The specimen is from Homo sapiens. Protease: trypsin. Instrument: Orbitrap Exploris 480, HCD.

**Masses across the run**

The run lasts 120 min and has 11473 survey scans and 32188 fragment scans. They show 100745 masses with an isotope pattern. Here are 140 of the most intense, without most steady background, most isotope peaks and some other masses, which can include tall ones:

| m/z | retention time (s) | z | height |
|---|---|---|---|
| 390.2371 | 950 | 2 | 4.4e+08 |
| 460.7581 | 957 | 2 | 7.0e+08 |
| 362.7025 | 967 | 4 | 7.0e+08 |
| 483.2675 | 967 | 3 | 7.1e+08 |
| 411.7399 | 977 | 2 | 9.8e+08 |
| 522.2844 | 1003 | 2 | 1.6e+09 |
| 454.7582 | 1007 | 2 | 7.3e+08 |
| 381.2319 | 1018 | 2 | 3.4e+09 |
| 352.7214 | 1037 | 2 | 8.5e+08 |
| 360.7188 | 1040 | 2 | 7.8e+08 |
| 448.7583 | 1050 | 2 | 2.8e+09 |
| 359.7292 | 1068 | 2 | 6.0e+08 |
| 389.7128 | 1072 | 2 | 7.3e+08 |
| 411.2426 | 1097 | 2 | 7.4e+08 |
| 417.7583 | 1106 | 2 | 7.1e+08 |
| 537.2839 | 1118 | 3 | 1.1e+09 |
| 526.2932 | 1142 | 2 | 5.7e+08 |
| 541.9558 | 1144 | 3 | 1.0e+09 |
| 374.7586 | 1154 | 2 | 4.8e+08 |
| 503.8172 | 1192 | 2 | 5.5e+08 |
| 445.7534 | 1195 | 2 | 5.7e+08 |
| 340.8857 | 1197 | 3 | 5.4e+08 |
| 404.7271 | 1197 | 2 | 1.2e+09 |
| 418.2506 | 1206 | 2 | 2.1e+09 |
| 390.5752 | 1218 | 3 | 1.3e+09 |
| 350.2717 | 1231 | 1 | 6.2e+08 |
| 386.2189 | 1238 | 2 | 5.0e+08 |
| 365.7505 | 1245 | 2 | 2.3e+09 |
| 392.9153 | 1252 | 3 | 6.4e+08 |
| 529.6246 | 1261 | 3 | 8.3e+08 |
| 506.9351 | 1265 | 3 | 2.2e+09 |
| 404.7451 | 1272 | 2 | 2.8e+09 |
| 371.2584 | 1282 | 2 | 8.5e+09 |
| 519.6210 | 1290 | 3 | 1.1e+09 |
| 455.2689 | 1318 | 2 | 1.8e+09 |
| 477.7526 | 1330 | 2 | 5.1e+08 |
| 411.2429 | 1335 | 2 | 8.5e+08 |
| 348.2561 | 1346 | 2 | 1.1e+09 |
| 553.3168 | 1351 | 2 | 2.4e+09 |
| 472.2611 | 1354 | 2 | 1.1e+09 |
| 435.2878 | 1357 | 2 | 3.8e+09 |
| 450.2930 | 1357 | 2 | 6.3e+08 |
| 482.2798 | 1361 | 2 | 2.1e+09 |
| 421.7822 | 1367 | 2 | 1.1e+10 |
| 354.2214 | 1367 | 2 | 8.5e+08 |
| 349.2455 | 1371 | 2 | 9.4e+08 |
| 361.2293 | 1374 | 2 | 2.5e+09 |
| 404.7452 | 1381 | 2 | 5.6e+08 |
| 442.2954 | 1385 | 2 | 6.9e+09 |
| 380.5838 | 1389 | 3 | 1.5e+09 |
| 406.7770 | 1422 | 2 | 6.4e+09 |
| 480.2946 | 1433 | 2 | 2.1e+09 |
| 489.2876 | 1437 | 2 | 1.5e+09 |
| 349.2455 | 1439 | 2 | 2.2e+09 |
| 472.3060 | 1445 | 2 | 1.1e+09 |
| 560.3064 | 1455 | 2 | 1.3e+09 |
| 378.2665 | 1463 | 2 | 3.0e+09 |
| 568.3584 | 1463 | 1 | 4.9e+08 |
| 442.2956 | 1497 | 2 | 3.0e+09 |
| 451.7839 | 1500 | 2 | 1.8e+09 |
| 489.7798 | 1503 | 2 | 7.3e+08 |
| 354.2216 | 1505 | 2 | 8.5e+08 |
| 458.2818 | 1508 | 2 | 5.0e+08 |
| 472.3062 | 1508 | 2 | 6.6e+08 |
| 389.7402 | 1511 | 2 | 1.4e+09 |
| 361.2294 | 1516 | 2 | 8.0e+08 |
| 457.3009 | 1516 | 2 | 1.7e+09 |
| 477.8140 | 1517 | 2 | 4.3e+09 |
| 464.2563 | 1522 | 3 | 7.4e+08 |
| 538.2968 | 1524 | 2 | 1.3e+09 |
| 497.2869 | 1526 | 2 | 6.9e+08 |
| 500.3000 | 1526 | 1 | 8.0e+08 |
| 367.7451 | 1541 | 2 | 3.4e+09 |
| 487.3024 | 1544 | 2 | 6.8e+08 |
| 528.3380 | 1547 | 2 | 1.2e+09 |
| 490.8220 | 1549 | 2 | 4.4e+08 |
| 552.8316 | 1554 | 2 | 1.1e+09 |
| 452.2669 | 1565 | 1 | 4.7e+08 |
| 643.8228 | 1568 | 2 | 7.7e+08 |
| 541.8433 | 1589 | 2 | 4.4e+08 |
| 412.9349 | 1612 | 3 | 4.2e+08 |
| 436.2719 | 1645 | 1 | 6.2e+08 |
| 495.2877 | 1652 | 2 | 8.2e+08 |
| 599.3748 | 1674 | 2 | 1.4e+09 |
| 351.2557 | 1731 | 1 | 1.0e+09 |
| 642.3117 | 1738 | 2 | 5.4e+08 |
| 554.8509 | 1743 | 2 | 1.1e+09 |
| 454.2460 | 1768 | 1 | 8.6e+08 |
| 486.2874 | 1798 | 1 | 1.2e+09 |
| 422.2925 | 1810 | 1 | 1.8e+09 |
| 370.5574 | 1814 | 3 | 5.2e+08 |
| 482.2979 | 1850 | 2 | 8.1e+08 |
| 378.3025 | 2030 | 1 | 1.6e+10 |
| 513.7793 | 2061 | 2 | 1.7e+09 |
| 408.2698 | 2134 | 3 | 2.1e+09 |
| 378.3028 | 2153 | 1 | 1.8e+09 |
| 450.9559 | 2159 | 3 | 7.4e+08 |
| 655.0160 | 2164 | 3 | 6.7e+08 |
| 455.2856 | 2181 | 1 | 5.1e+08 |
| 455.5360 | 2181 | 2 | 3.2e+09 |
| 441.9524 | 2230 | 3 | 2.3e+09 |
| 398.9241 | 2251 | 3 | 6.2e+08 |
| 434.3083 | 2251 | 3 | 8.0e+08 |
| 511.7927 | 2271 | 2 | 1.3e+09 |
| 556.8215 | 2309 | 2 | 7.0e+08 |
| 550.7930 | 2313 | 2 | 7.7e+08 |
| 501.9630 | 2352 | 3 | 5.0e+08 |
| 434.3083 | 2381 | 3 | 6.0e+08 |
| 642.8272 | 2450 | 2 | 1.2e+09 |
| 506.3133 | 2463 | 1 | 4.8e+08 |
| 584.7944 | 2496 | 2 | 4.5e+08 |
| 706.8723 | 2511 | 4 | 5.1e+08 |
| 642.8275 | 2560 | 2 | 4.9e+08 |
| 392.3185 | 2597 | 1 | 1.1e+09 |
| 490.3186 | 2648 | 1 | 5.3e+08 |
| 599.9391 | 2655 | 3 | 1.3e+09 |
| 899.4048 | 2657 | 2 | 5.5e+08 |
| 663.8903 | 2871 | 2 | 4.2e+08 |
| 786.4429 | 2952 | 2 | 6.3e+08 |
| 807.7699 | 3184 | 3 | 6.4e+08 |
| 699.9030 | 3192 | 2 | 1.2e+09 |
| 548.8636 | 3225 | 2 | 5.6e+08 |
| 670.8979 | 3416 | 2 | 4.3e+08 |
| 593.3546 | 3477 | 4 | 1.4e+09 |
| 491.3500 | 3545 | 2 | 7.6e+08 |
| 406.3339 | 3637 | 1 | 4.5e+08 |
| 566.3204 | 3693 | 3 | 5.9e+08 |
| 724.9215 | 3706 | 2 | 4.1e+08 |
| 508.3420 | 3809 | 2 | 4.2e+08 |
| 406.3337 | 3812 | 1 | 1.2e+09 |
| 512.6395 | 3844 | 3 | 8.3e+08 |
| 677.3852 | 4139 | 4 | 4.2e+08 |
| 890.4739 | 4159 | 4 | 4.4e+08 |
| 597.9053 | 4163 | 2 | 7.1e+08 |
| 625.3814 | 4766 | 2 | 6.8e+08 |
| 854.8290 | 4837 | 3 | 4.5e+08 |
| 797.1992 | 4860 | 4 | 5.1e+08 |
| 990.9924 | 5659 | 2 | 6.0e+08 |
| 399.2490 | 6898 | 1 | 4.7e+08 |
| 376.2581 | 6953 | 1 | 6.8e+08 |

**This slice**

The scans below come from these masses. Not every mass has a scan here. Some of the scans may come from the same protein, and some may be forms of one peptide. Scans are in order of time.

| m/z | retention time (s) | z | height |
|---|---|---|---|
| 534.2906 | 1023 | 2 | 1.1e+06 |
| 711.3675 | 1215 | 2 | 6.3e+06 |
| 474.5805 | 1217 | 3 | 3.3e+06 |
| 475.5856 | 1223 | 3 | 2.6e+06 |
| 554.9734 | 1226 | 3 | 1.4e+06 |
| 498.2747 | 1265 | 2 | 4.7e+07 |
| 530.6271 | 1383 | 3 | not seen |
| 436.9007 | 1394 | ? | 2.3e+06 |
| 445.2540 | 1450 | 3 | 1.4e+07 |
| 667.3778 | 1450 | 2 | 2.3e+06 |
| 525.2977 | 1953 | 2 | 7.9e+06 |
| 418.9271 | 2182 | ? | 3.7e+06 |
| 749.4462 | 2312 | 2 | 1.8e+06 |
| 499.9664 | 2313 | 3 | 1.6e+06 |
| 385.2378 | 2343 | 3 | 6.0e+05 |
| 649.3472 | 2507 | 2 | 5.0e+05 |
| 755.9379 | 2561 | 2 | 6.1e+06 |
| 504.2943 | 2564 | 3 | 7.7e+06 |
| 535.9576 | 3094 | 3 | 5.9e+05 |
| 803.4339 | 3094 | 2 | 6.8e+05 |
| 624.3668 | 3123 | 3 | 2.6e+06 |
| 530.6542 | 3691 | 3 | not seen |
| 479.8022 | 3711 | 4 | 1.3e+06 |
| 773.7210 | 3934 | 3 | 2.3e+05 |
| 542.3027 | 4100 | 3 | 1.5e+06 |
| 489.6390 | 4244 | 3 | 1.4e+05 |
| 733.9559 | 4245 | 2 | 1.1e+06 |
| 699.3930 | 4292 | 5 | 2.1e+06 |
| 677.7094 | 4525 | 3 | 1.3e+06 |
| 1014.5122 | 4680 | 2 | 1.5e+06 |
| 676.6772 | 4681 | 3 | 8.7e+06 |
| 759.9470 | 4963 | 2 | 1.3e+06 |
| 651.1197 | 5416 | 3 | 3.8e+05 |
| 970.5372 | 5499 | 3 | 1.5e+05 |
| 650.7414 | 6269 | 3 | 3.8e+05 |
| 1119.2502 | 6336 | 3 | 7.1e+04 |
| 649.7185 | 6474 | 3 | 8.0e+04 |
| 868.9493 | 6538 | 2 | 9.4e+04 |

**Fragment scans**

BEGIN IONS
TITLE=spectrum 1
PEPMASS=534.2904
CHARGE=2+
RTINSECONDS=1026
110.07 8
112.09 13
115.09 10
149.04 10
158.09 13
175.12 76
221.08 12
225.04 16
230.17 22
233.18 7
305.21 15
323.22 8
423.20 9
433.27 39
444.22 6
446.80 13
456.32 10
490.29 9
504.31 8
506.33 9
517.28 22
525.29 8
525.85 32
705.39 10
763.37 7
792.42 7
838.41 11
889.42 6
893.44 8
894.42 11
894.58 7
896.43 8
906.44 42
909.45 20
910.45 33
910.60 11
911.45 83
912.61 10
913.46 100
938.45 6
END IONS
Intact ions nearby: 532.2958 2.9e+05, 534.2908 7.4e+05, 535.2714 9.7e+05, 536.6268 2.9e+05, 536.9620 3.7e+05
Fragment ions:
| m/z | ion |
|---|---|
| 112.09 | imm(R-NH3) |
| 158.09 | y1-NH3 |
| 175.12 | y1 |
| 305.21 | whole tag |
| 433.27 | b2 |
| 504.31 | b3 |
| 525.29 | p-H2O++ |
| 705.39 | b6 |
| 792.42 | b7 |
ID: [TMTpro]-GAASGGSTR
How sure: 85%
Other contenders: other, probability 15%
Source protein: Adenylate cyclase type 5 (ADCY5, O95622)

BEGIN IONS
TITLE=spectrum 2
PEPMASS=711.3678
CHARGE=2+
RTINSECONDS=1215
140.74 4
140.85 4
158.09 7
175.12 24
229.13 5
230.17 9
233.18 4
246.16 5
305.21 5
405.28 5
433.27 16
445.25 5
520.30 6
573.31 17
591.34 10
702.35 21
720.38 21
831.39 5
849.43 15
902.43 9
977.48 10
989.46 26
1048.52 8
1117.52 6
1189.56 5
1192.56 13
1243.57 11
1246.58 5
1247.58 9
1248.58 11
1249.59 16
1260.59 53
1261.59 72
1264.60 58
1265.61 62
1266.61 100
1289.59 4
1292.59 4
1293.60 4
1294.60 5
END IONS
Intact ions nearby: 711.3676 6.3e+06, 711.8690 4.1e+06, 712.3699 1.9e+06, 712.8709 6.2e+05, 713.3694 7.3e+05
Fragment ions:
| m/z | ion |
|---|---|
| 158.09 | y1-NH3 |
| 175.12 | y1 |
| 229.13 | y2-NH3 |
| 246.16 | y2 |
| 305.21 | whole tag |
| 405.28 | a1 |
| 433.27 | b1 |
| 445.25 | y4 |
| 520.30 | b2 |
| 573.31 | y5 |
| 591.34 | b3 |
| 702.35 | y6 |
| 720.38 | b4 |
| 831.39 | y7 |
| 849.43 | b5 |
| 902.43 | y8 |
| 977.48 | b6 |
| 989.46 | y9 |
| 1048.52 | b7 |
ID: [TMTpro]-QSAEEQAQAR
How sure: 99%
Other contenders: none
Source protein: Plectin (PLEC, Q15149)

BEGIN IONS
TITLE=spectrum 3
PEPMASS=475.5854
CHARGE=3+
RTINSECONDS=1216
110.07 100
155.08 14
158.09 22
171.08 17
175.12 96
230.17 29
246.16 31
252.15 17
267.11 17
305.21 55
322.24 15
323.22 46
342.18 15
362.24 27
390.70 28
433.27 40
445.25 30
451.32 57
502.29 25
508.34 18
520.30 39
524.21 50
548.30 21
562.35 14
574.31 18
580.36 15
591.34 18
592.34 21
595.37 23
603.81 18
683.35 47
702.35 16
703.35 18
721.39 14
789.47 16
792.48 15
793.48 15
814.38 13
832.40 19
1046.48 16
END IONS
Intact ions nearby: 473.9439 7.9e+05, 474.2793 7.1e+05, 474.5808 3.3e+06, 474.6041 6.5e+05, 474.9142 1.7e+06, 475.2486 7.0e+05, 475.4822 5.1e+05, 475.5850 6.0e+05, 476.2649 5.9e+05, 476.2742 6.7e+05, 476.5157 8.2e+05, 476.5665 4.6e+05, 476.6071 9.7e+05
Fragment ions:
| m/z | ion |
|---|---|
| 158.09 | y1-NH3 |
| 175.12 | y1 |
| 246.16 | y2 |
| 305.21 | whole tag |
| 433.27 | b1 |
| 445.25 | y4 |
| 502.29 | b2-H2O |
| 520.30 | b2 |
| 574.31 | b3-NH3 |
| 591.34 | b3 |
| 592.34 | b3 isotope |
| 702.35 | y6 |
| 703.35 | b4-NH3 |
| 832.40 | b5-NH3 |
ID: [TMTpro]-QSAEEQAQAR as its M+3 isotope
How sure: 99%
Other contenders: none
Source protein: Plectin (PLEC, Q15149)

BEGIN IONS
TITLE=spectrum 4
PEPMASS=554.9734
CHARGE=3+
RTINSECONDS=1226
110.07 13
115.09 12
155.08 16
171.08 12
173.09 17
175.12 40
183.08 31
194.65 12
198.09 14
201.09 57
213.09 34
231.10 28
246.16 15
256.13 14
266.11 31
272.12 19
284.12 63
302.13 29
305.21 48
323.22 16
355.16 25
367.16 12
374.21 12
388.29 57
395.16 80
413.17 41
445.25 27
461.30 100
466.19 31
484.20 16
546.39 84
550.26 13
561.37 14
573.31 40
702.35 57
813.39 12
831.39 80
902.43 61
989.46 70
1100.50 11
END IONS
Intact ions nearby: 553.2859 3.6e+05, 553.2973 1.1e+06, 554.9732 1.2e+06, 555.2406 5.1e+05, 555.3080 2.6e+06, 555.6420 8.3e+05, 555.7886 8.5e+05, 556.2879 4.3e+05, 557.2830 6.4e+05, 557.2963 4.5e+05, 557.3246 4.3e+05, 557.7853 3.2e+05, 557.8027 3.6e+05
Compared with scan 2, this peptide measures about 241.18 Da heavier. Recurring here: scan 2's y1, y2, y4, y5, y6, y7, y8 and y9.
Fragment ions:
| m/z | ion |
|---|---|
| 175.12 | y1 |
| 246.16 | y2 |
| 305.21 | whole tag |
| 374.21 | y3 |
| 445.25 | y4 |
| 546.39 | b2 |
| 550.26 | y10-H2O++ |
| 573.31 | y5 |
| 702.35 | y6 |
| 813.39 | y7-H2O |
| 831.39 | y7 |
| 902.43 | y8 |
| 989.46 | y9 |
| 1100.50 | y10-NH3 |
ID: LK[TMTpro]QSAEEQAQAR
How sure: 99%
Other contenders: none
Source protein: Plectin (PLEC, Q15149)

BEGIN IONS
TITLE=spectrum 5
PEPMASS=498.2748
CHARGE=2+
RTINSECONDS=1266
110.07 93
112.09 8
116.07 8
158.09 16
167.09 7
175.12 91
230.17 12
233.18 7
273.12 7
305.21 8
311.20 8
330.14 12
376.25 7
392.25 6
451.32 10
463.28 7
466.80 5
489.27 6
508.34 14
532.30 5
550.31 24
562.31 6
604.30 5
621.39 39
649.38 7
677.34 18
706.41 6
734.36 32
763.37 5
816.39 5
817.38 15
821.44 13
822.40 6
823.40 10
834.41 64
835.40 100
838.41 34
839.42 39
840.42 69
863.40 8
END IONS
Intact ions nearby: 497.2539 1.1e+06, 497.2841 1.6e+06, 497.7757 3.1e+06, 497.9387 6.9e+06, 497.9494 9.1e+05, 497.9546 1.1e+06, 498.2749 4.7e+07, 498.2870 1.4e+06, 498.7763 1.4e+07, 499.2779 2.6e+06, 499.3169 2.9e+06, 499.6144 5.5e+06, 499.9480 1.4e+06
Fragment ions:
| m/z | ion |
|---|---|
| 112.09 | imm(R-NH3) |
| 158.09 | y1-NH3 |
| 175.12 | y1 |
| 273.12 | y2-NH3 |
| 305.21 | whole tag |
| 330.14 | y3-NH3 |
| 392.25 | b1 |
| 463.28 | b2 |
| 489.27 | p-H2O++ |
| 532.30 | b3-H2O |
| 550.31 | b3 |
| 604.30 | y6 |
| 621.39 | a4 |
| 649.38 | b4 |
| 706.41 | b5 |
| 821.44 | b6 |
ID: [TMTpro]-SASVGDR
How sure: 99%
Other contenders: none
Source protein: Immunoglobulin kappa light chain (P0DOX7) (or a close relative)

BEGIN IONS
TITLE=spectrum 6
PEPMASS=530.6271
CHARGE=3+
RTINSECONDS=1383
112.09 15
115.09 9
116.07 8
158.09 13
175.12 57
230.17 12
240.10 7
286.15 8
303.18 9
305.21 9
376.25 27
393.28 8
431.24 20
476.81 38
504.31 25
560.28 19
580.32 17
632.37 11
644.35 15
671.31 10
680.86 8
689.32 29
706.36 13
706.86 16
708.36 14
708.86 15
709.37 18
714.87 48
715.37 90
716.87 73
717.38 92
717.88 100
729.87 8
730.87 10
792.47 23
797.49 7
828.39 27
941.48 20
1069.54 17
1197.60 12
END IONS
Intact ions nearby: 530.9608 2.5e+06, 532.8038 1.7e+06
Fragment ions:
| m/z | ion |
|---|---|
| 112.09 | imm(R-NH3) |
| 158.09 | y1-NH3 |
| 175.12 | y1 |
| 286.15 | y2-NH3 |
| 303.18 | y2 |
| 305.21 | whole tag |
| 376.25 | b1 |
| 431.24 | y3 |
| 504.31 | b2 |
| 560.28 | y4 |
| 580.32 | b7++ |
| 632.37 | b3 |
| 644.35 | b8++ |
| 671.31 | y5-H2O |
| 689.32 | y5 |
| 828.39 | y6-NH3 |
| 941.48 | y7-NH3 |
| 1069.54 | y8-NH3 |
| 1197.60 | y9-NH3 |
ID: [TMTpro]-AQQLREEQQR
How sure: 99%
Other contenders: none
Source protein: Plectin (PLEC, Q15149)

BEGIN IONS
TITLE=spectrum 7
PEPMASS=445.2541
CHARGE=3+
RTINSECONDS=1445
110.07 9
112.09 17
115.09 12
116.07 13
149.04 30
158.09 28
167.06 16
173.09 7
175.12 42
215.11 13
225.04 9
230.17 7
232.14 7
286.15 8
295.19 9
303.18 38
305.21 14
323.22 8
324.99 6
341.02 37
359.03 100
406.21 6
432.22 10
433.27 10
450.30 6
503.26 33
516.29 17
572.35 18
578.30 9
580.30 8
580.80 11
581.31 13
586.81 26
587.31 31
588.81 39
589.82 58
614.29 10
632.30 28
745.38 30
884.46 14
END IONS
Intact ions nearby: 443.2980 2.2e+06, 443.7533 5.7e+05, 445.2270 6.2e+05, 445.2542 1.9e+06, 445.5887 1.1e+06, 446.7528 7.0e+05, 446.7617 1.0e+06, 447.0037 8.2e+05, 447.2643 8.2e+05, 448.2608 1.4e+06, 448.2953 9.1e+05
Fragment ions:
| m/z | ion |
|---|---|
| 112.09 | imm(R-NH3) |
| 158.09 | y1-NH3 |
| 175.12 | y1 |
| 215.11 | y2-NH3 |
| 232.14 | y2 |
| 286.15 | y3-NH3 |
| 295.19 | b2++ |
| 303.18 | y3 |
| 305.21 | whole tag |
| 432.22 | y4 |
| 433.27 | b1 |
| 503.26 | y5 |
| 516.29 | b6++ |
| 572.35 | b2-NH3 |
| 614.29 | y6-H2O |
| 632.30 | y6 |
| 745.38 | y7 |
| 884.46 | y8-NH3 |
ID: [TMTpro]-QRLEAEAGR
How sure: 99%
Other contenders: none
Source protein: Plectin (PLEC, Q15149)

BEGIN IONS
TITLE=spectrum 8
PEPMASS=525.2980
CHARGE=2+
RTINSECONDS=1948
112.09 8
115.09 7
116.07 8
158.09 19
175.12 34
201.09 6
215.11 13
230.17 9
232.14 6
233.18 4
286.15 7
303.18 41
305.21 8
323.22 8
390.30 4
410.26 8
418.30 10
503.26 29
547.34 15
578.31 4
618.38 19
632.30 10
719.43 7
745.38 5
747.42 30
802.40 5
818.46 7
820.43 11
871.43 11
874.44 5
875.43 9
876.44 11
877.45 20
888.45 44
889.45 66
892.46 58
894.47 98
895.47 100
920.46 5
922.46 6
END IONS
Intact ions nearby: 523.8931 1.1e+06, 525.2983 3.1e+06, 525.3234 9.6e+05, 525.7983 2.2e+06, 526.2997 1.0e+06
Compared with scan 7, the neutral mass is about 284.16 Da lighter. The peaks in common include that scan's y1, y2, y3, y5 and y6.
Fragment ions:
| m/z | ion |
|---|---|
| 112.09 | imm(R-NH3) |
| 158.09 | y1-NH3 |
| 175.12 | y1 |
| 215.11 | y2-NH3 |
| 232.14 | y2 |
| 286.15 | y3-NH3 |
| 303.18 | y3 |
| 305.21 | whole tag |
| 390.30 | a1 |
| 418.30 | b1 |
| 503.26 | y5 |
| 547.34 | b2 |
| 618.38 | b3 |
| 632.30 | y6 |
| 719.43 | a4 |
| 747.42 | b4 |
| 818.46 | b5 |
ID: [TMTpro]-LEAEAGR
How sure: 99%
Other contenders: none
Source protein: Plectin (PLEC, Q15149) (or a close relative)

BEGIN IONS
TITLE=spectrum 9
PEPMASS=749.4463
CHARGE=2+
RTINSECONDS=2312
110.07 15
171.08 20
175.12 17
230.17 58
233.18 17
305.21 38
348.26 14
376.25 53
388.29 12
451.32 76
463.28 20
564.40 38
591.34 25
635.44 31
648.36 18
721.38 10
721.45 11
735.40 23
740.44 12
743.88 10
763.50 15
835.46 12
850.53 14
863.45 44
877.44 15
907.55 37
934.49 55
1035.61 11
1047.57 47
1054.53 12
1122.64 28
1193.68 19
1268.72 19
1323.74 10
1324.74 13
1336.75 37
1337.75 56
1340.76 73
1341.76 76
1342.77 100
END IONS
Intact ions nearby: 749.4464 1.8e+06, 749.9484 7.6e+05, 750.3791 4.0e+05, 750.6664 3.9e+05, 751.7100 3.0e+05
Fragment ions:
| m/z | ion |
|---|---|
| 305.21 | whole tag |
| 348.26 | a1 |
| 376.25 | b1 |
| 451.32 | y1 |
| 463.28 | b2 |
| 564.40 | y2 |
| 591.34 | b3 |
| 635.44 | y3 |
| 648.36 | b4 |
| 735.40 | b5 |
| 740.44 | p-H2O++ |
| 763.50 | y4 |
| 835.46 | a6 |
| 850.53 | y5 |
| 863.45 | b6 |
| 907.55 | y6 |
| 934.49 | b7 |
| 1035.61 | y7 |
| 1047.57 | b8 |
| 1122.64 | y8 |
ID: [TMTpro]-ASQGSQALK[TMTpro]
How sure: 99%
Other contenders: none
Source protein: Uncharacterized protein C1orf198 (C1orf198, Q9H425)

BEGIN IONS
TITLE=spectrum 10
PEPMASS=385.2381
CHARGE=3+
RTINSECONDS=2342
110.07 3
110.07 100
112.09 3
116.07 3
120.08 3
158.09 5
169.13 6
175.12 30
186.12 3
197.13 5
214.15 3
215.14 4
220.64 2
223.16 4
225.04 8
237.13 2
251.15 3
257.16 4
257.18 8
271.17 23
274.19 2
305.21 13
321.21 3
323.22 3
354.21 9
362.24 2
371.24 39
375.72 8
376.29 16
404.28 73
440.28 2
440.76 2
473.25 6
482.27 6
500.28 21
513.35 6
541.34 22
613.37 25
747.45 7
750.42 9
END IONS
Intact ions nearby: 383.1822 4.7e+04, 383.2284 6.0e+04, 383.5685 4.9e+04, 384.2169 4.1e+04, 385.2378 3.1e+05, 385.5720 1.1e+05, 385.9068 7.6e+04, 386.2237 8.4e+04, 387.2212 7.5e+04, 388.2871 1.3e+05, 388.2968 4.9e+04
Fragment ions:
| m/z | ion |
|---|---|
| 110.07 | imm(H) |
| 112.09 | imm(R-NH3) |
| 158.09 | y1-NH3 |
| 169.13 | internal PV-CO |
| 175.12 | y1 |
| 186.12 | y3++ |
| 197.13 | internal PV |
| 223.16 | internal HL-CO |
| 251.15 | internal HL |
| 257.16 | y2-NH3 |
| 271.17 | b2++ |
| 274.19 | y2 |
| 305.21 | whole tag |
| 354.21 | y3-NH3 |
| 371.24 | y3 |
| 375.72 | y6++ |
| 376.29 | a1 |
| 404.28 | b1 |
| 440.76 | b5++ |
| 482.27 | y4-H2O |
| 500.28 | y4 |
| 513.35 | a2 |
| 541.34 | b2 |
| 613.37 | y5 |
| 750.42 | y6 |
ID: [TMTpro]-VHLEPVR
How sure: 99%
Other contenders: none
Source protein: Carboxypeptidase Q (CPQ, Q9Y646)

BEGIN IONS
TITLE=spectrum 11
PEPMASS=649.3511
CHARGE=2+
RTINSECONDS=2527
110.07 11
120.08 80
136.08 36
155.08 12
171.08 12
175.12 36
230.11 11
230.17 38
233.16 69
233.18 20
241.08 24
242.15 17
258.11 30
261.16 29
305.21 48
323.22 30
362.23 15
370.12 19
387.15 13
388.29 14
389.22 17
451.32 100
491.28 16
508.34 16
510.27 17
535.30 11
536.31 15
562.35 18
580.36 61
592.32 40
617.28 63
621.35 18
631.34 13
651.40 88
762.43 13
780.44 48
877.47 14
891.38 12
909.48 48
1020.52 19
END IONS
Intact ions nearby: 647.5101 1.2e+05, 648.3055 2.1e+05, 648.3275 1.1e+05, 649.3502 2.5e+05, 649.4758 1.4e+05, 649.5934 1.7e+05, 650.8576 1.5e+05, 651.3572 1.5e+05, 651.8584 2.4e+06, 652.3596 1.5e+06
Fragment ions:
| m/z | ion |
|---|---|
| 120.08 | imm(F) |
| 230.11 | internal QE-CO |
| 233.16 | a2 |
| 242.15 | internal LQ |
| 258.11 | internal QE |
| 261.16 | b2 |
| 305.21 | whole tag |
| 387.15 | internal QEE |
| 389.22 | b3 |
| 451.32 | y1 |
| 510.27 | y6-H2O++ |
| 562.35 | y2-H2O |
| 580.36 | y2 |
| 651.40 | y3 |
| 762.43 | y4-H2O |
| 780.44 | y4 |
| 909.48 | y5 |
| 1020.52 | y6-NH3 |
ID: FLQEEAEK[TMTpro]
How sure: 99%
Other contenders: none
Source protein: Plectin (PLEC, Q15149)

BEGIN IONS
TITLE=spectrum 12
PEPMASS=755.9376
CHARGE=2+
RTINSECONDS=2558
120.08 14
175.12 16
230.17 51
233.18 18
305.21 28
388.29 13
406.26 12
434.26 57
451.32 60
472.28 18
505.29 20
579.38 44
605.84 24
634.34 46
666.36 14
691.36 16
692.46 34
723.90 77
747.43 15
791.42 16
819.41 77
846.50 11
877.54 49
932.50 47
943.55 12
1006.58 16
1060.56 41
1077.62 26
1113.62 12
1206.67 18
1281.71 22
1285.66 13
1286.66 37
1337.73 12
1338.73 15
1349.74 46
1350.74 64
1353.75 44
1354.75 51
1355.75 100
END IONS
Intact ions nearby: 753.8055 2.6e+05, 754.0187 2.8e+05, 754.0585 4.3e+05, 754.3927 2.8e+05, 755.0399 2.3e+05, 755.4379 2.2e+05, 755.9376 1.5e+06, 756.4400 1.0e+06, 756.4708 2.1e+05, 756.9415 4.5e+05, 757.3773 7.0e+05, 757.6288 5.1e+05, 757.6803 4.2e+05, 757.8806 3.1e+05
Fragment ions:
| m/z | ion |
|---|---|
| 305.21 | whole tag |
| 406.26 | a1 |
| 434.26 | b1 |
| 451.32 | y1 |
| 505.29 | b2 |
| 579.38 | y2 |
| 634.34 | b3 |
| 691.36 | b4 |
| 692.46 | y3 |
| 747.43 | p-NH3++ |
| 791.42 | a5 |
| 819.41 | b5 |
| 877.54 | y5 |
| 932.50 | b6 |
| 1006.58 | y6 |
| 1060.56 | b7 |
| 1077.62 | y7 |
ID: [TMTpro]-EAEGQLQK[TMTpro]
How sure: 99%
Other contenders: none
Source protein: Plectin (PLEC, Q15149)

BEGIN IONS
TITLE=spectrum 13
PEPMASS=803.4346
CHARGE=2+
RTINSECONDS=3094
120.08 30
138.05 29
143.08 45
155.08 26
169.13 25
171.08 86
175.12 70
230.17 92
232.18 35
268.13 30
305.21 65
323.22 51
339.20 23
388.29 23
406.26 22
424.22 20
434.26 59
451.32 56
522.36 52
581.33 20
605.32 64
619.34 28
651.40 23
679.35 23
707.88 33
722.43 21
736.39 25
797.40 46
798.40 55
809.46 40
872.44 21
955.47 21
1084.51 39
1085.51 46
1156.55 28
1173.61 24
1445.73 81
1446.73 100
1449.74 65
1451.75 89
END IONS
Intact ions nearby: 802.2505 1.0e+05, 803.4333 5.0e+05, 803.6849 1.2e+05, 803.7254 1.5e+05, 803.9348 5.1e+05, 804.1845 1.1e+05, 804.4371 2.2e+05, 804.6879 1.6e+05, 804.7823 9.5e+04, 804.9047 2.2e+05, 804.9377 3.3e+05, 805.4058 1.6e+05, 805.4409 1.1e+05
Fragment ions:
| m/z | ion |
|---|---|
| 120.08 | imm(F) |
| 305.21 | whole tag |
| 406.26 | a1 |
| 434.26 | b1 |
| 451.32 | y1 |
| 522.36 | y2 |
| 581.33 | b2 |
| 651.40 | y3 |
| 722.43 | y4 |
| 797.40 | b4 |
| 809.46 | y5 |
| 955.47 | b6 |
| 1084.51 | b7 |
| 1085.51 | b7 isotope |
ID: [TMTpro]-EFTDSAEAK[TMTpro]
How sure: 99%
Other contenders: none
Source protein: N-acetylneuraminate lyase (NPL, Q9BXD5)

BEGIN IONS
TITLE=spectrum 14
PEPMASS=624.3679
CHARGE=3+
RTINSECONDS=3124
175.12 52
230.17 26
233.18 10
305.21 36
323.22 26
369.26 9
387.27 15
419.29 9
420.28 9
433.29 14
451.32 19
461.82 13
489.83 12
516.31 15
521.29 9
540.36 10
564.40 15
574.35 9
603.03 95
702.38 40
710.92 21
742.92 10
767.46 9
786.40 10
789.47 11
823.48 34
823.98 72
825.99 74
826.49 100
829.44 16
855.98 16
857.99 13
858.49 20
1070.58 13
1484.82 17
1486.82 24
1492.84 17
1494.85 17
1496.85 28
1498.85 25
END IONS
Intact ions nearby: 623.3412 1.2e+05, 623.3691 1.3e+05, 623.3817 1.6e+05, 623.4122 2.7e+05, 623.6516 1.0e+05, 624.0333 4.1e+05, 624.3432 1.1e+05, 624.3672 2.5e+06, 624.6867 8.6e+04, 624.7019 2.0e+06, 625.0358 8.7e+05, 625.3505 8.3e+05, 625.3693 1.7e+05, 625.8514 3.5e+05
Fragment ions:
| m/z | ion |
|---|---|
| 175.12 | y1 |
| 305.21 | whole tag |
| 369.26 | b1++ |
| 387.27 | y3 |
| 433.29 | b2++ |
| 489.83 | b3++ |
| 516.31 | y4 |
| 540.36 | b4++ |
| 603.03 | p-CH4SO+++ |
| 742.92 | b7++ |
| 829.44 | y7-CH4SO |
| 1070.58 | y9-CH4SO |
| 1484.82 | b7 |
ID: [TMTpro]-K[TMTpro]QITM[Oxidation]EELVR
How sure: 99%
Other contenders: none
Source protein: Plectin (PLEC, Q15149)

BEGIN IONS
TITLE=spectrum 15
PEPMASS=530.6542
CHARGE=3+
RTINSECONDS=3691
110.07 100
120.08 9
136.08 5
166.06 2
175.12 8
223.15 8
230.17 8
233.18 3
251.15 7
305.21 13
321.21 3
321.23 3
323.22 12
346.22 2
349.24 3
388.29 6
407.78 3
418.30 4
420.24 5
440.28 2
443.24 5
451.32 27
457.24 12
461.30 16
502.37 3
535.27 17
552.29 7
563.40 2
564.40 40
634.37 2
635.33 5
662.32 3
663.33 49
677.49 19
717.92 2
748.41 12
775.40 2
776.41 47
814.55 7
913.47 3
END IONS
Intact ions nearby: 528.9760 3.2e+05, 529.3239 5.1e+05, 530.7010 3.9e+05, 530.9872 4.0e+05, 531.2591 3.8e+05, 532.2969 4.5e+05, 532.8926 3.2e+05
Fragment ions:
| m/z | ion |
|---|---|
| 110.07 | imm(H) |
| 223.15 | internal IH-CO |
| 251.15 | internal IH |
| 305.21 | whole tag |
| 407.78 | y4++ |
| 420.24 | b1 |
| 451.32 | y1 |
| 457.24 | b5++ |
| 535.27 | b2 |
| 564.40 | y2 |
| 635.33 | a3 |
| 663.33 | b3 |
| 677.49 | y3 |
| 748.41 | a4 |
| 776.41 | b4 |
| 814.55 | y4 |
| 913.47 | b5 |
ID: [TMTpro]-DDQIHILK[TMTpro]
How sure: 99%
Other contenders: none
Source protein: Polyunsaturated fatty acid 5-lipoxygenase (ALOX5, P09917)

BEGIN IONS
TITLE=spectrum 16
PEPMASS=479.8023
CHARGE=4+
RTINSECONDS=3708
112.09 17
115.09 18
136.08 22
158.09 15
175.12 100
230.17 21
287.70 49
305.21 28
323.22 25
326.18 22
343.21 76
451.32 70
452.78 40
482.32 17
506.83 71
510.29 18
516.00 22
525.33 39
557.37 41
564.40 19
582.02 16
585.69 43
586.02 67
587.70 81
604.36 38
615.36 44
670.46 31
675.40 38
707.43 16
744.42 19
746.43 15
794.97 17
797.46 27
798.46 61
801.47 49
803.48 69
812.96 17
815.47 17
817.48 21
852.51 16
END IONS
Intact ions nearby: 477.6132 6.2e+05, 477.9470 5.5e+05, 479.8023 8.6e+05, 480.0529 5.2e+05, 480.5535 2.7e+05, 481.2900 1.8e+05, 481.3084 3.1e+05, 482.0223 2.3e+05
Fragment ions:
| m/z | ion |
|---|---|
| 112.09 | imm(R-NH3) |
| 158.09 | y1-NH3 |
| 175.12 | y1 |
| 287.70 | b2++ |
| 305.21 | whole tag |
| 326.18 | y3-NH3 |
| 343.21 | y3 |
| 452.78 | y5++ |
| 482.32 | b7+++ |
| 506.83 | b6++ |
| 510.29 | y6++ |
| 525.33 | b8+++ |
| 557.37 | b2-NH3 |
| 615.36 | y8++ |
| 670.46 | b3-NH3 |
ID: [TMTpro]-LRLPLDK[TMTpro]EPAR
How sure: 99%
Other contenders: none
Source protein: Plectin (PLEC, Q15149)

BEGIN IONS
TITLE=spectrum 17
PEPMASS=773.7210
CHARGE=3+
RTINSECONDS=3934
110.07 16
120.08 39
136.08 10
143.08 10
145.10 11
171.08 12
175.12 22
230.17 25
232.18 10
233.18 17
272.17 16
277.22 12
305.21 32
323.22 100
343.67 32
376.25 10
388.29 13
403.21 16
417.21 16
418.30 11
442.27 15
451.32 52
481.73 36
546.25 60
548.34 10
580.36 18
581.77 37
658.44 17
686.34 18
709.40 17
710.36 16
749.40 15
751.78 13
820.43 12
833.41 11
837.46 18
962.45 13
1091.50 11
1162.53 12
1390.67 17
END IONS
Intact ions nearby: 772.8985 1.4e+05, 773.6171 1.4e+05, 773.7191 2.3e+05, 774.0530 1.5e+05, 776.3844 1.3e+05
Fragment ions:
| m/z | ion |
|---|---|
| 110.07 | imm(H) |
| 120.08 | imm(F) |
| 305.21 | whole tag |
| 343.67 | b3++ |
| 417.21 | b4++ |
| 442.27 | b1 |
| 451.32 | y1 |
| 481.73 | b5++ |
| 546.25 | b6++ |
| 580.36 | y2 |
| 581.77 | b7++ |
| 686.34 | b3 |
| 709.40 | y3 |
| 820.43 | y4-NH3 |
| 833.41 | b4 |
| 837.46 | y4 |
| 962.45 | b5 |
| 1091.50 | b6 |
| 1162.53 | b7 |
ID: [TMTpro]-HEDFEEAFTAQEEK[TMTpro] as its M+1 isotope
How sure: 99%
Other contenders: none
Source protein: Spectrin alpha chain, erythrocytic 1 (SPTA1, P02549)

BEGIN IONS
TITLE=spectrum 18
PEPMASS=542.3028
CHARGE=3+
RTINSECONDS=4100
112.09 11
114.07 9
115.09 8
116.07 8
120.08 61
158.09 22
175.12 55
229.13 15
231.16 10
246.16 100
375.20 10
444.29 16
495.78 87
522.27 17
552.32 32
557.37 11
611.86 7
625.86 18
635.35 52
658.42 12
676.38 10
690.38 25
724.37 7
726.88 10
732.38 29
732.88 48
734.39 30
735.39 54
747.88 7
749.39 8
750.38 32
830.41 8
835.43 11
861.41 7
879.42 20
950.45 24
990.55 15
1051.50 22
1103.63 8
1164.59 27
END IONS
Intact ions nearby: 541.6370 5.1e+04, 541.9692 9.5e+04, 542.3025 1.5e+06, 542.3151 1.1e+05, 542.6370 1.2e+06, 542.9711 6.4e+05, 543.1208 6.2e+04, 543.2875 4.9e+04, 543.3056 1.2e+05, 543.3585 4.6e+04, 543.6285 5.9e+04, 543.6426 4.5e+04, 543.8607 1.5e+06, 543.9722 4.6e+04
Fragment ions:
| m/z | ion |
|---|---|
| 112.09 | imm(R-NH3) |
| 120.08 | imm(F) |
| 158.09 | y1-NH3 |
| 175.12 | y1 |
| 229.13 | y2-NH3 |
| 231.16 | b1++ |
| 246.16 | y2 |
| 375.20 | y3 |
| 495.78 | b6++ |
| 522.27 | y4 |
| 552.32 | b7++ |
| 557.37 | b2-NH3 |
| 625.86 | b8++ |
| 635.35 | y5 |
| 658.42 | b3-NH3 |
| 690.38 | b9++ |
| 750.38 | y6 |
| 861.41 | y7-H2O |
| 879.42 | y7 |
| 950.45 | y8 |
| 990.55 | b6 |
| 1051.50 | y9 |
| 1103.63 | b7 |
| 1164.59 | y10 |
ID: [TMTpro]-RLTAEDLFEAR
How sure: 99%
Other contenders: none
Source protein: Plectin (PLEC, Q15149)

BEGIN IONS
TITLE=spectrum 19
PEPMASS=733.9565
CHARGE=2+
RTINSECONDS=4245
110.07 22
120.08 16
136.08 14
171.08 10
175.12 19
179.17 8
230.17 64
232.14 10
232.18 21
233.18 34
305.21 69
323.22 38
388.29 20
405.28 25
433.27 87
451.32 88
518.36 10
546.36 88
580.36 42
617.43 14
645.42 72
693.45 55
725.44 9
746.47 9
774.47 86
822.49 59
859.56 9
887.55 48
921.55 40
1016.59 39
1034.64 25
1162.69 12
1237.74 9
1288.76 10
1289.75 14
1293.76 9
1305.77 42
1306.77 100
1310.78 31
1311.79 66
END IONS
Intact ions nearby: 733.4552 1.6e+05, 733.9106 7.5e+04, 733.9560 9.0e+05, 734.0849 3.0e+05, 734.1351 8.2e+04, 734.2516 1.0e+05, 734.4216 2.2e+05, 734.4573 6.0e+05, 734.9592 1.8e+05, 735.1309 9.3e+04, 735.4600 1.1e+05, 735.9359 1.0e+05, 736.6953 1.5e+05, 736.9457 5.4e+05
Fragment ions:
| m/z | ion |
|---|---|
| 305.21 | whole tag |
| 405.28 | a1 |
| 433.27 | b1 |
| 451.32 | y1 |
| 518.36 | a2 |
| 546.36 | b2 |
| 580.36 | y2 |
| 617.43 | a3 |
| 645.42 | b3 |
| 693.45 | y3 |
| 725.44 | p-NH3++ |
| 746.47 | a4 |
| 774.47 | b4 |
| 822.49 | y4 |
| 859.56 | a5 |
| 887.55 | b5 |
| 921.55 | y5 |
| 1016.59 | b6 |
| 1034.64 | y6 |
ID: [TMTpro]-QLVEIEK[TMTpro]
How sure: 98%
Other contenders: none
Source protein: Haptoglobin (HP, P00738) (or a close relative)

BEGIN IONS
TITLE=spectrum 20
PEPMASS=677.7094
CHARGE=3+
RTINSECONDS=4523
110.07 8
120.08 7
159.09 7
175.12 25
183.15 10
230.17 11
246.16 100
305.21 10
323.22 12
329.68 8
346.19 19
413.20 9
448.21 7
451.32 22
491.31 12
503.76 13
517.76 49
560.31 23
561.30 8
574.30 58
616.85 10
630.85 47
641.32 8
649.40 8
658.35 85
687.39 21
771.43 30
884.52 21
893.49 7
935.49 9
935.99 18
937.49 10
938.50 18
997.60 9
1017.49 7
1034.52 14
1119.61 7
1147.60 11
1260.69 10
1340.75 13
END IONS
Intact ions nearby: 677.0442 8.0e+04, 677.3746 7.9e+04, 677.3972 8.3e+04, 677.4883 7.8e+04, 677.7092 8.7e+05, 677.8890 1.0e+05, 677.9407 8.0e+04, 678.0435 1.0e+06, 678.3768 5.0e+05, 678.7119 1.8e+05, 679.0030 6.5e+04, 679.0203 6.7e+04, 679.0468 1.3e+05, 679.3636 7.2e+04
Fragment ions:
| m/z | ion |
|---|---|
| 175.12 | y1 |
| 246.16 | y2 |
| 305.21 | whole tag |
| 329.68 | y6++ |
| 346.19 | b3++ |
| 413.20 | internal PLSD |
| 448.21 | y4 |
| 517.76 | b7++ |
| 561.30 | y5 |
| 574.30 | b8++ |
| 630.85 | b9++ |
| 641.32 | y6-NH3 |
| 658.35 | y6 |
| 687.39 | b10++ |
| 771.43 | y7 |
| 884.52 | y8 |
| 893.49 | b14++ |
| 997.60 | y9 |
| 1017.49 | b7-NH3 |
| 1034.52 | b7 |
| 1119.61 | a8 |
| 1147.60 | b8 |
| 1260.69 | b9 |
| 1340.75 | y13 |
ID: [TMTpro]-RDDGTGQLLLPLSDAR
How sure: 99%
Other contenders: none
Source protein: Plectin (PLEC, Q15149)

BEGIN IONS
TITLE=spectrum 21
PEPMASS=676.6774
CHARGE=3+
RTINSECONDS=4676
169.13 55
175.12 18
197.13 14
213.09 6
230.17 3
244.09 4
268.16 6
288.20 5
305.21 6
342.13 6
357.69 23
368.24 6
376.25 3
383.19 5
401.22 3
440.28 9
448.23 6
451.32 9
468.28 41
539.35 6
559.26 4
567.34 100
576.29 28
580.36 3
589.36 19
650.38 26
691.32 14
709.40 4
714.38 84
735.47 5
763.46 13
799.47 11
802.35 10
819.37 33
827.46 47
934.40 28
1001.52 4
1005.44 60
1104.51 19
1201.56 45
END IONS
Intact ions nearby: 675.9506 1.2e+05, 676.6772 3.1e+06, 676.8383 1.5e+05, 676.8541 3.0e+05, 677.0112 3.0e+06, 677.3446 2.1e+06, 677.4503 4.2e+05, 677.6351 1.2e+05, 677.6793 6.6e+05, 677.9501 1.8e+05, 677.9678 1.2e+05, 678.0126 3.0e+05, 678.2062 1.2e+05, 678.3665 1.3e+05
Fragment ions:
| m/z | ion |
|---|---|
| 169.13 | internal PV-CO |
| 175.12 | y1 |
| 197.13 | internal PV |
| 244.09 | internal DQ |
| 268.16 | internal PVA |
| 288.20 | y2 |
| 305.21 | whole tag |
| 383.19 | internal PVAD |
| 440.28 | a1 |
| 448.23 | y3 |
| 468.28 | b1 |
| 539.35 | a2 |
| 559.26 | y4-NH3 |
| 567.34 | b2 |
| 576.29 | y4 |
| 650.38 | b3-CH4SO |
| 691.32 | y5 |
| 714.38 | b3 |
| 763.46 | b4-CH4SO |
| 799.47 | a4 |
| 802.35 | y6-NH3 |
| 819.37 | y6 |
| 827.46 | b4 |
| 934.40 | y7 |
| 1005.44 | y8 |
| 1104.51 | y9 |
| 1201.56 | y10 |
ID: [TMTpro]-YVM[Oxidation]LPVADQDQC[Carbamidomethyl]IR
How sure: 99%
Other contenders: none
Source protein: Haptoglobin (HP, P00738)

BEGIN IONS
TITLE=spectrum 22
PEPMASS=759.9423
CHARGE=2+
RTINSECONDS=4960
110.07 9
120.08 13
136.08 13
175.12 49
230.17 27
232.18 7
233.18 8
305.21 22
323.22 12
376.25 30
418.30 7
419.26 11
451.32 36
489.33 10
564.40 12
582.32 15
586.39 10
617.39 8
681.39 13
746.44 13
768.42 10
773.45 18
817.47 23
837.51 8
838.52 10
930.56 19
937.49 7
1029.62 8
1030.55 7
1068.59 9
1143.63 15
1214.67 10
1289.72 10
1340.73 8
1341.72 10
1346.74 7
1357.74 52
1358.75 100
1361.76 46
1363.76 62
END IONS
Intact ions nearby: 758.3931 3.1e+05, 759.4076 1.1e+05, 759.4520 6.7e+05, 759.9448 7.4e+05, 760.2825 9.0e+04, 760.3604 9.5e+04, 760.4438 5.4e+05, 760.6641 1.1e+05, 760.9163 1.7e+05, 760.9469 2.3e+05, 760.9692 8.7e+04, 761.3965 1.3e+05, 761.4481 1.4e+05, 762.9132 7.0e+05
Fragment ions:
| m/z | ion |
|---|---|
| 175.12 | y1 |
| 305.21 | whole tag |
| 376.25 | b1 |
| 489.33 | b2 |
| 617.39 | b3 |
| 746.44 | b4 |
| 773.45 | y7 |
| 817.47 | b5 |
| 930.56 | b6 |
| 1029.62 | b7 |
| 1030.55 | y9 |
| 1143.63 | y10 |
ID: [TMTpro]-ALQEALVLSDR
How sure: 99%
Other contenders: none
Source protein: Thymidine phosphorylase (TYMP, P19971)

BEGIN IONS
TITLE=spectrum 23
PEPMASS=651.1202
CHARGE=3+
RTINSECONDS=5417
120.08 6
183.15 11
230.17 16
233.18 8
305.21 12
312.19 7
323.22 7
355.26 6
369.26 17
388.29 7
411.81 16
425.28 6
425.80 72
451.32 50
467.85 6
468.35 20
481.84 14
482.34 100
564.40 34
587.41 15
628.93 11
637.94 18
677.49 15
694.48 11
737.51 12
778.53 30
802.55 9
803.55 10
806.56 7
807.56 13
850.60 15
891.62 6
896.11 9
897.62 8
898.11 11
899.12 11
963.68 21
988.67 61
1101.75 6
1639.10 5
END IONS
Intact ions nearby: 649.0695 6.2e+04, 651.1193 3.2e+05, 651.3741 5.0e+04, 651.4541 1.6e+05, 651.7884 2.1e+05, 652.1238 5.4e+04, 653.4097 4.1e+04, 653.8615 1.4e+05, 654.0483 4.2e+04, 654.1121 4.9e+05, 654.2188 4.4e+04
Fragment ions:
| m/z | ion |
|---|---|
| 305.21 | whole tag |
| 312.19 | internal PIT |
| 369.26 | b1++ |
| 425.28 | internal IPIT |
| 425.80 | b2++ |
| 451.32 | y1 |
| 482.34 | b3++ |
| 564.40 | y2 |
| 587.41 | b5++ |
| 628.93 | b6-H2O++ |
| 637.94 | b6++ |
| 677.49 | y3 |
| 694.48 | b7++ |
| 737.51 | b1 |
| 778.53 | y4 |
| 850.60 | b2 |
| 891.62 | y5 |
| 963.68 | b3 |
| 988.67 | y6 |
| 1101.75 | y7 |
ID: [TMTpro]-K[TMTpro]LIPITIIK[TMTpro]
How sure: 99%
Other contenders: none
Source protein: Target of Nesh-SH3 (ABI3BP, Q7Z7G0)

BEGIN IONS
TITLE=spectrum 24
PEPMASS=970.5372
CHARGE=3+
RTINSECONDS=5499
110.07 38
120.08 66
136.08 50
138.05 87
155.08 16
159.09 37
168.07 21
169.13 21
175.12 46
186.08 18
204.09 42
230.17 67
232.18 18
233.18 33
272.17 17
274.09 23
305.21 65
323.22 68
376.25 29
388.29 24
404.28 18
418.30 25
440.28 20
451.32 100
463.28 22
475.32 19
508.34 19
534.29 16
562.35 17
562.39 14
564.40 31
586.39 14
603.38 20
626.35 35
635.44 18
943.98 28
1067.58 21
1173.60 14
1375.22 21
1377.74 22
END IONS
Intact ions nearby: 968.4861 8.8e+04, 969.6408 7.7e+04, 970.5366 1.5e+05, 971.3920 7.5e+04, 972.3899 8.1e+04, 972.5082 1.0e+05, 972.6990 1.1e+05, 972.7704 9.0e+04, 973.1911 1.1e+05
Fragment ions:
| m/z | ion |
|---|---|
| 120.08 | imm(F) |
| 136.08 | imm(Y) |
| 305.21 | whole tag |
| 376.25 | b1 |
| 451.32 | y1 |
| 475.32 | b2 |
| 534.29 | b7++ |
| 564.40 | y2 |
| 635.44 | y3 |
| 943.98 | b15++ |
| 1067.58 | b7 |
| 1173.60 | b19++ |
ID: [TMTpro]-AVTGYRDPYTGQSVSLFQALK[TMTpro]
How sure: 90%
Other contenders: none
Source protein: Plectin (PLEC, Q15149)

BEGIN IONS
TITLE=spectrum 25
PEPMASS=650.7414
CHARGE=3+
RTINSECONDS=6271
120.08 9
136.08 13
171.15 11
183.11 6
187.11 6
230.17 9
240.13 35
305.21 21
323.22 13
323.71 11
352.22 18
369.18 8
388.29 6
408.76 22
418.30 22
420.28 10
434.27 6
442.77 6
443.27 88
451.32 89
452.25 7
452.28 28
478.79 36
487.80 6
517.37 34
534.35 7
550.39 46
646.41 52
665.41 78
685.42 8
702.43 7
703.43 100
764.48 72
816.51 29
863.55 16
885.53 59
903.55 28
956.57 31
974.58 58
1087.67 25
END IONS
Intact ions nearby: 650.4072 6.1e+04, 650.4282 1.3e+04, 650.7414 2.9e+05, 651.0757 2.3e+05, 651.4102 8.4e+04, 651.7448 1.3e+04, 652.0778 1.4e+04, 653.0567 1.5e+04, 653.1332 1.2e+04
Fragment ions:
| m/z | ion |
|---|---|
| 305.21 | whole tag |
| 418.30 | b1 |
| 451.32 | y1 |
| 517.37 | b2 |
| 550.39 | y2 |
| 646.41 | b3 |
| 665.41 | y3 |
| 685.42 | b4-H2O |
| 703.43 | b4 |
| 764.48 | y4 |
| 816.51 | b5 |
| 863.55 | y5 |
| 885.53 | b6-H2O |
| 903.55 | b6 |
| 956.57 | b7-H2O |
| 974.58 | b7 |
| 1087.67 | b8 |
ID: [TMTpro]-LVEGLSALVVDVK[TMTpro]
How sure: 99%
Other contenders: none
Source protein: Thymidine phosphorylase (TYMP, P19971)

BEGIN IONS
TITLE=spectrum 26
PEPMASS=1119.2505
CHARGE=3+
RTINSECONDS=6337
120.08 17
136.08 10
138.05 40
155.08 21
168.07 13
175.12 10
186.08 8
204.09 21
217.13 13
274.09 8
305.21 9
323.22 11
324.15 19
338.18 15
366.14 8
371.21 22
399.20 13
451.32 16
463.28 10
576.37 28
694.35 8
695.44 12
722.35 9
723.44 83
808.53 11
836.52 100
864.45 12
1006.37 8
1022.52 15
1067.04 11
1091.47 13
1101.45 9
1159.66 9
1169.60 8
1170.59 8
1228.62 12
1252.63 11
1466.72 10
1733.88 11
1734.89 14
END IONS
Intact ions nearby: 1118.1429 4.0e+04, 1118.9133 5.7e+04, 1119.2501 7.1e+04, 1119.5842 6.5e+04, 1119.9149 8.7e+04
Fragment ions:
| m/z | ion |
|---|---|
| 120.08 | imm(F) |
| 136.08 | imm(Y) |
| 155.08 | internal GP |
| 175.12 | y1 |
| 305.21 | whole tag |
| 324.15 | internal PPE |
| 338.18 | y2 |
| 399.20 | internal GPFP |
| 463.28 | b2 |
| 576.37 | b3 |
| 695.44 | a4 |
| 723.44 | b4 |
| 808.53 | a5 |
| 836.52 | b5 |
| 864.45 | y8 |
| 1022.52 | y10 |
| 1159.66 | b8 |
| 1169.60 | y11 |
| 1170.59 | y11 isotope |
ID: [TMTpro]-GTLFLPPEP[Oxidation]GPFPGIVDMFGTGGGLLEYR as its M+1 isotope
How sure: 35%
Other contenders: [TMTpro]-GTLFLPPEPGPFP[Oxidation]GIVDMFGTGGGLLEYR as its M+1 isotope, probability 35%; [TMTpro]-GTLFLPPEPGPFPGIVDM[Oxidation]FGTGGGLLEYR as its M+1 isotope, probability 10%; other, probability 20%
Source protein: Acyl-coenzyme A thioesterase 1 (ACOT1, Q86TX2) (or a close relative)

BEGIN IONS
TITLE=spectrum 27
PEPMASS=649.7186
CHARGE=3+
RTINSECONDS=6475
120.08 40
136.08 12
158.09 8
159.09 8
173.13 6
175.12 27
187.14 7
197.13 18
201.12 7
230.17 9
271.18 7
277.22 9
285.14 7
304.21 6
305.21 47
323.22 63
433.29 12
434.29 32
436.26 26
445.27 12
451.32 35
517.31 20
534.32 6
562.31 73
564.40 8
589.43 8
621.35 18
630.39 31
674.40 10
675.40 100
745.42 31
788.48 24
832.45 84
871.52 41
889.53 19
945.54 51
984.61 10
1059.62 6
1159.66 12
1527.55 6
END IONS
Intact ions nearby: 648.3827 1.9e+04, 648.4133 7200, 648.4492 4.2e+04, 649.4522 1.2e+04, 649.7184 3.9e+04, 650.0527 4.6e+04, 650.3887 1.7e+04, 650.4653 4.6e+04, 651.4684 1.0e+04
Fragment ions:
| m/z | ion |
|---|---|
| 158.09 | y1-NH3 |
| 173.13 | internal LS-CO |
| 175.12 | y1 |
| 201.12 | internal LS |
| 271.18 | y2-NH3 |
| 305.21 | whole tag |
| 517.31 | y5 |
| 534.32 | a3 |
| 562.31 | b3 |
| 630.39 | y6 |
| 675.40 | b4 |
| 745.42 | y7 |
| 788.48 | b5 |
| 832.45 | y8 |
| 871.52 | b6-H2O |
| 889.53 | b6 |
| 945.54 | y9 |
| 984.61 | b7-H2O |
| 1159.66 | y11 |
ID: [TMTpro]-EGAILTLLSDIASALR
How sure: 99%
Other contenders: none
Source protein: Inhibitor of nuclear factor kappa-B kinase subunit beta (IKBKB, O14920)

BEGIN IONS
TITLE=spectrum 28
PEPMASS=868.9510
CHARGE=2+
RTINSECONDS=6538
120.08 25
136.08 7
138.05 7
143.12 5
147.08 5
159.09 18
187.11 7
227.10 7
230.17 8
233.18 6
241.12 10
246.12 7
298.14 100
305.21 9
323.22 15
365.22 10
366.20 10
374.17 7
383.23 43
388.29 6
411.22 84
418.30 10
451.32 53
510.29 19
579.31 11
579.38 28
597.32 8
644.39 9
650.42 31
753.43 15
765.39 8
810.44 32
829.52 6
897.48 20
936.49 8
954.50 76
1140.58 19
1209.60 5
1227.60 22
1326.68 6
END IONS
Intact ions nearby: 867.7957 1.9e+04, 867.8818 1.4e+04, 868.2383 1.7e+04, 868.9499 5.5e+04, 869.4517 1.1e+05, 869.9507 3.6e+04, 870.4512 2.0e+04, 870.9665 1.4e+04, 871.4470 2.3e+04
Fragment ions: nothing assigned
ID: no reliable match

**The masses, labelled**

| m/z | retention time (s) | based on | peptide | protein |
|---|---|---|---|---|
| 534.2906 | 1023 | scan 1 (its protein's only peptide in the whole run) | [TMTpro]-GAASGGSTR | ADCY5 (rests on one peptide) |
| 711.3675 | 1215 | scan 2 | [TMTpro]-QSAEEQAQAR | PLEC |
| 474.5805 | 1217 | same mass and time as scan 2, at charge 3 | [TMTpro]-QSAEEQAQAR | PLEC |
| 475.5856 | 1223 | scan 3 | [TMTpro]-QSAEEQAQAR as its M+3 isotope | PLEC |
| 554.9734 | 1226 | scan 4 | LK[TMTpro]QSAEEQAQAR | PLEC |
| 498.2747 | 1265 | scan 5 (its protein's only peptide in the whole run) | [TMTpro]-SASVGDR | Immunoglobulin kappa light chain (P0DOX7) (or a close relative) (rests on one peptide) |
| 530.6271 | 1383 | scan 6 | [TMTpro]-AQQLREEQQR | PLEC |
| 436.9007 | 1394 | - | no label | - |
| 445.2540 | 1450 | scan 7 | [TMTpro]-QRLEAEAGR | PLEC |
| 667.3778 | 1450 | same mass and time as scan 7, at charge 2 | [TMTpro]-QRLEAEAGR | PLEC |
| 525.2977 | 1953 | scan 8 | [TMTpro]-LEAEAGR | PLEC (or a close relative) |
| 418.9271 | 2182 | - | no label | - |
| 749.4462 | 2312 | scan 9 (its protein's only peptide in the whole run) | [TMTpro]-ASQGSQALK[TMTpro] | C1orf198 (rests on one peptide) |
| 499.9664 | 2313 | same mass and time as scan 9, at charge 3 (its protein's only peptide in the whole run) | [TMTpro]-ASQGSQALK[TMTpro] | C1orf198 (rests on one peptide) |
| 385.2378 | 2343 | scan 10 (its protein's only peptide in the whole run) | [TMTpro]-VHLEPVR | CPQ (rests on one peptide) |
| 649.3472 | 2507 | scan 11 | FLQEEAEK[TMTpro] | PLEC |
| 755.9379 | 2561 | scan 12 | [TMTpro]-EAEGQLQK[TMTpro] | PLEC |
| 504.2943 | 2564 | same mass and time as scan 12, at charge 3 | [TMTpro]-EAEGQLQK[TMTpro] | PLEC |
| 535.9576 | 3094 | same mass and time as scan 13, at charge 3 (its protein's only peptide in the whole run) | [TMTpro]-EFTDSAEAK[TMTpro] | NPL (rests on one peptide) |
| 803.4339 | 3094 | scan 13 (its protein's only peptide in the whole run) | [TMTpro]-EFTDSAEAK[TMTpro] | NPL (rests on one peptide) |
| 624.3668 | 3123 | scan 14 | [TMTpro]-K[TMTpro]QITM[Oxidation]EELVR | PLEC |
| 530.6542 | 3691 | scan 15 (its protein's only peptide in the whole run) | [TMTpro]-DDQIHILK[TMTpro] | ALOX5 (rests on one peptide) |
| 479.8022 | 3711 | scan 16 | [TMTpro]-LRLPLDK[TMTpro]EPAR | PLEC |
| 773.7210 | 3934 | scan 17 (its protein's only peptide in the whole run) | [TMTpro]-HEDFEEAFTAQEEK[TMTpro] as its M+1 isotope | SPTA1 (rests on one peptide) |
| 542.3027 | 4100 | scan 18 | [TMTpro]-RLTAEDLFEAR | PLEC |
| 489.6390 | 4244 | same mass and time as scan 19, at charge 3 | [TMTpro]-QLVEIEK[TMTpro] | HP (or a close relative) |
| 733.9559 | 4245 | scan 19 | [TMTpro]-QLVEIEK[TMTpro] | HP (or a close relative) |
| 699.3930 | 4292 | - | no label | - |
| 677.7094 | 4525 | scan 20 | [TMTpro]-RDDGTGQLLLPLSDAR | PLEC |
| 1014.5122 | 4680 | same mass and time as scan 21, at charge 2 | [TMTpro]-YVM[Oxidation]LPVADQDQC[Carbamidomethyl]IR | HP |
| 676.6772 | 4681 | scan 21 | [TMTpro]-YVM[Oxidation]LPVADQDQC[Carbamidomethyl]IR | HP |
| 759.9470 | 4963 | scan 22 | [TMTpro]-ALQEALVLSDR | TYMP |
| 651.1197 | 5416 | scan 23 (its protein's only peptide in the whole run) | [TMTpro]-K[TMTpro]LIPITIIK[TMTpro] | ABI3BP (rests on one peptide) |
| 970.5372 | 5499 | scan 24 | [TMTpro]-AVTGYRDPYTGQSVSLFQALK[TMTpro] | PLEC |
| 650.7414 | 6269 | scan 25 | [TMTpro]-LVEGLSALVVDVK[TMTpro] | TYMP |
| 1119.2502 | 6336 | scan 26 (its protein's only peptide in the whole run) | [TMTpro]-GTLFLPPEP[Oxidation]GPFPGIVDMFGTGGGLLEYR as its M+1 isotope (site uncertain) | ACOT1 (or a close relative) (rests on one peptide) |
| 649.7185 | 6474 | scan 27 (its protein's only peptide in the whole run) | [TMTpro]-EGAILTLLSDIASALR | IKBKB (rests on one peptide) |
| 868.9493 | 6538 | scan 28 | no label | - |

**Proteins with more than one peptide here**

- Scans 2, 3, 4, 6, 7, 8, 11, 12, 14, 16, 18, 20 and 24: 12 peptides of Plectin (PLEC, Q15149). These scans cover residues 870-877, 1144-1154, 1924-1932, 2254-2265, 2402-2409, 2664-2673, 3238-3258, 3783-3793, 4003-4018 and 4027-4036 of its 4684 residues. 1 of the peptides could also come from a close relative.
- Scans 19 and 21: 2 peptides of Haptoglobin (HP, P00738). These scans cover residues 229-235 and 298-311 of its 406 residues. 1 of the peptides could also come from a close relative.
- Scans 22 and 25: 2 peptides of Thymidine phosphorylase (TYMP, P19971). These scans cover residues 223-235 and 454-464 of its 482 residues.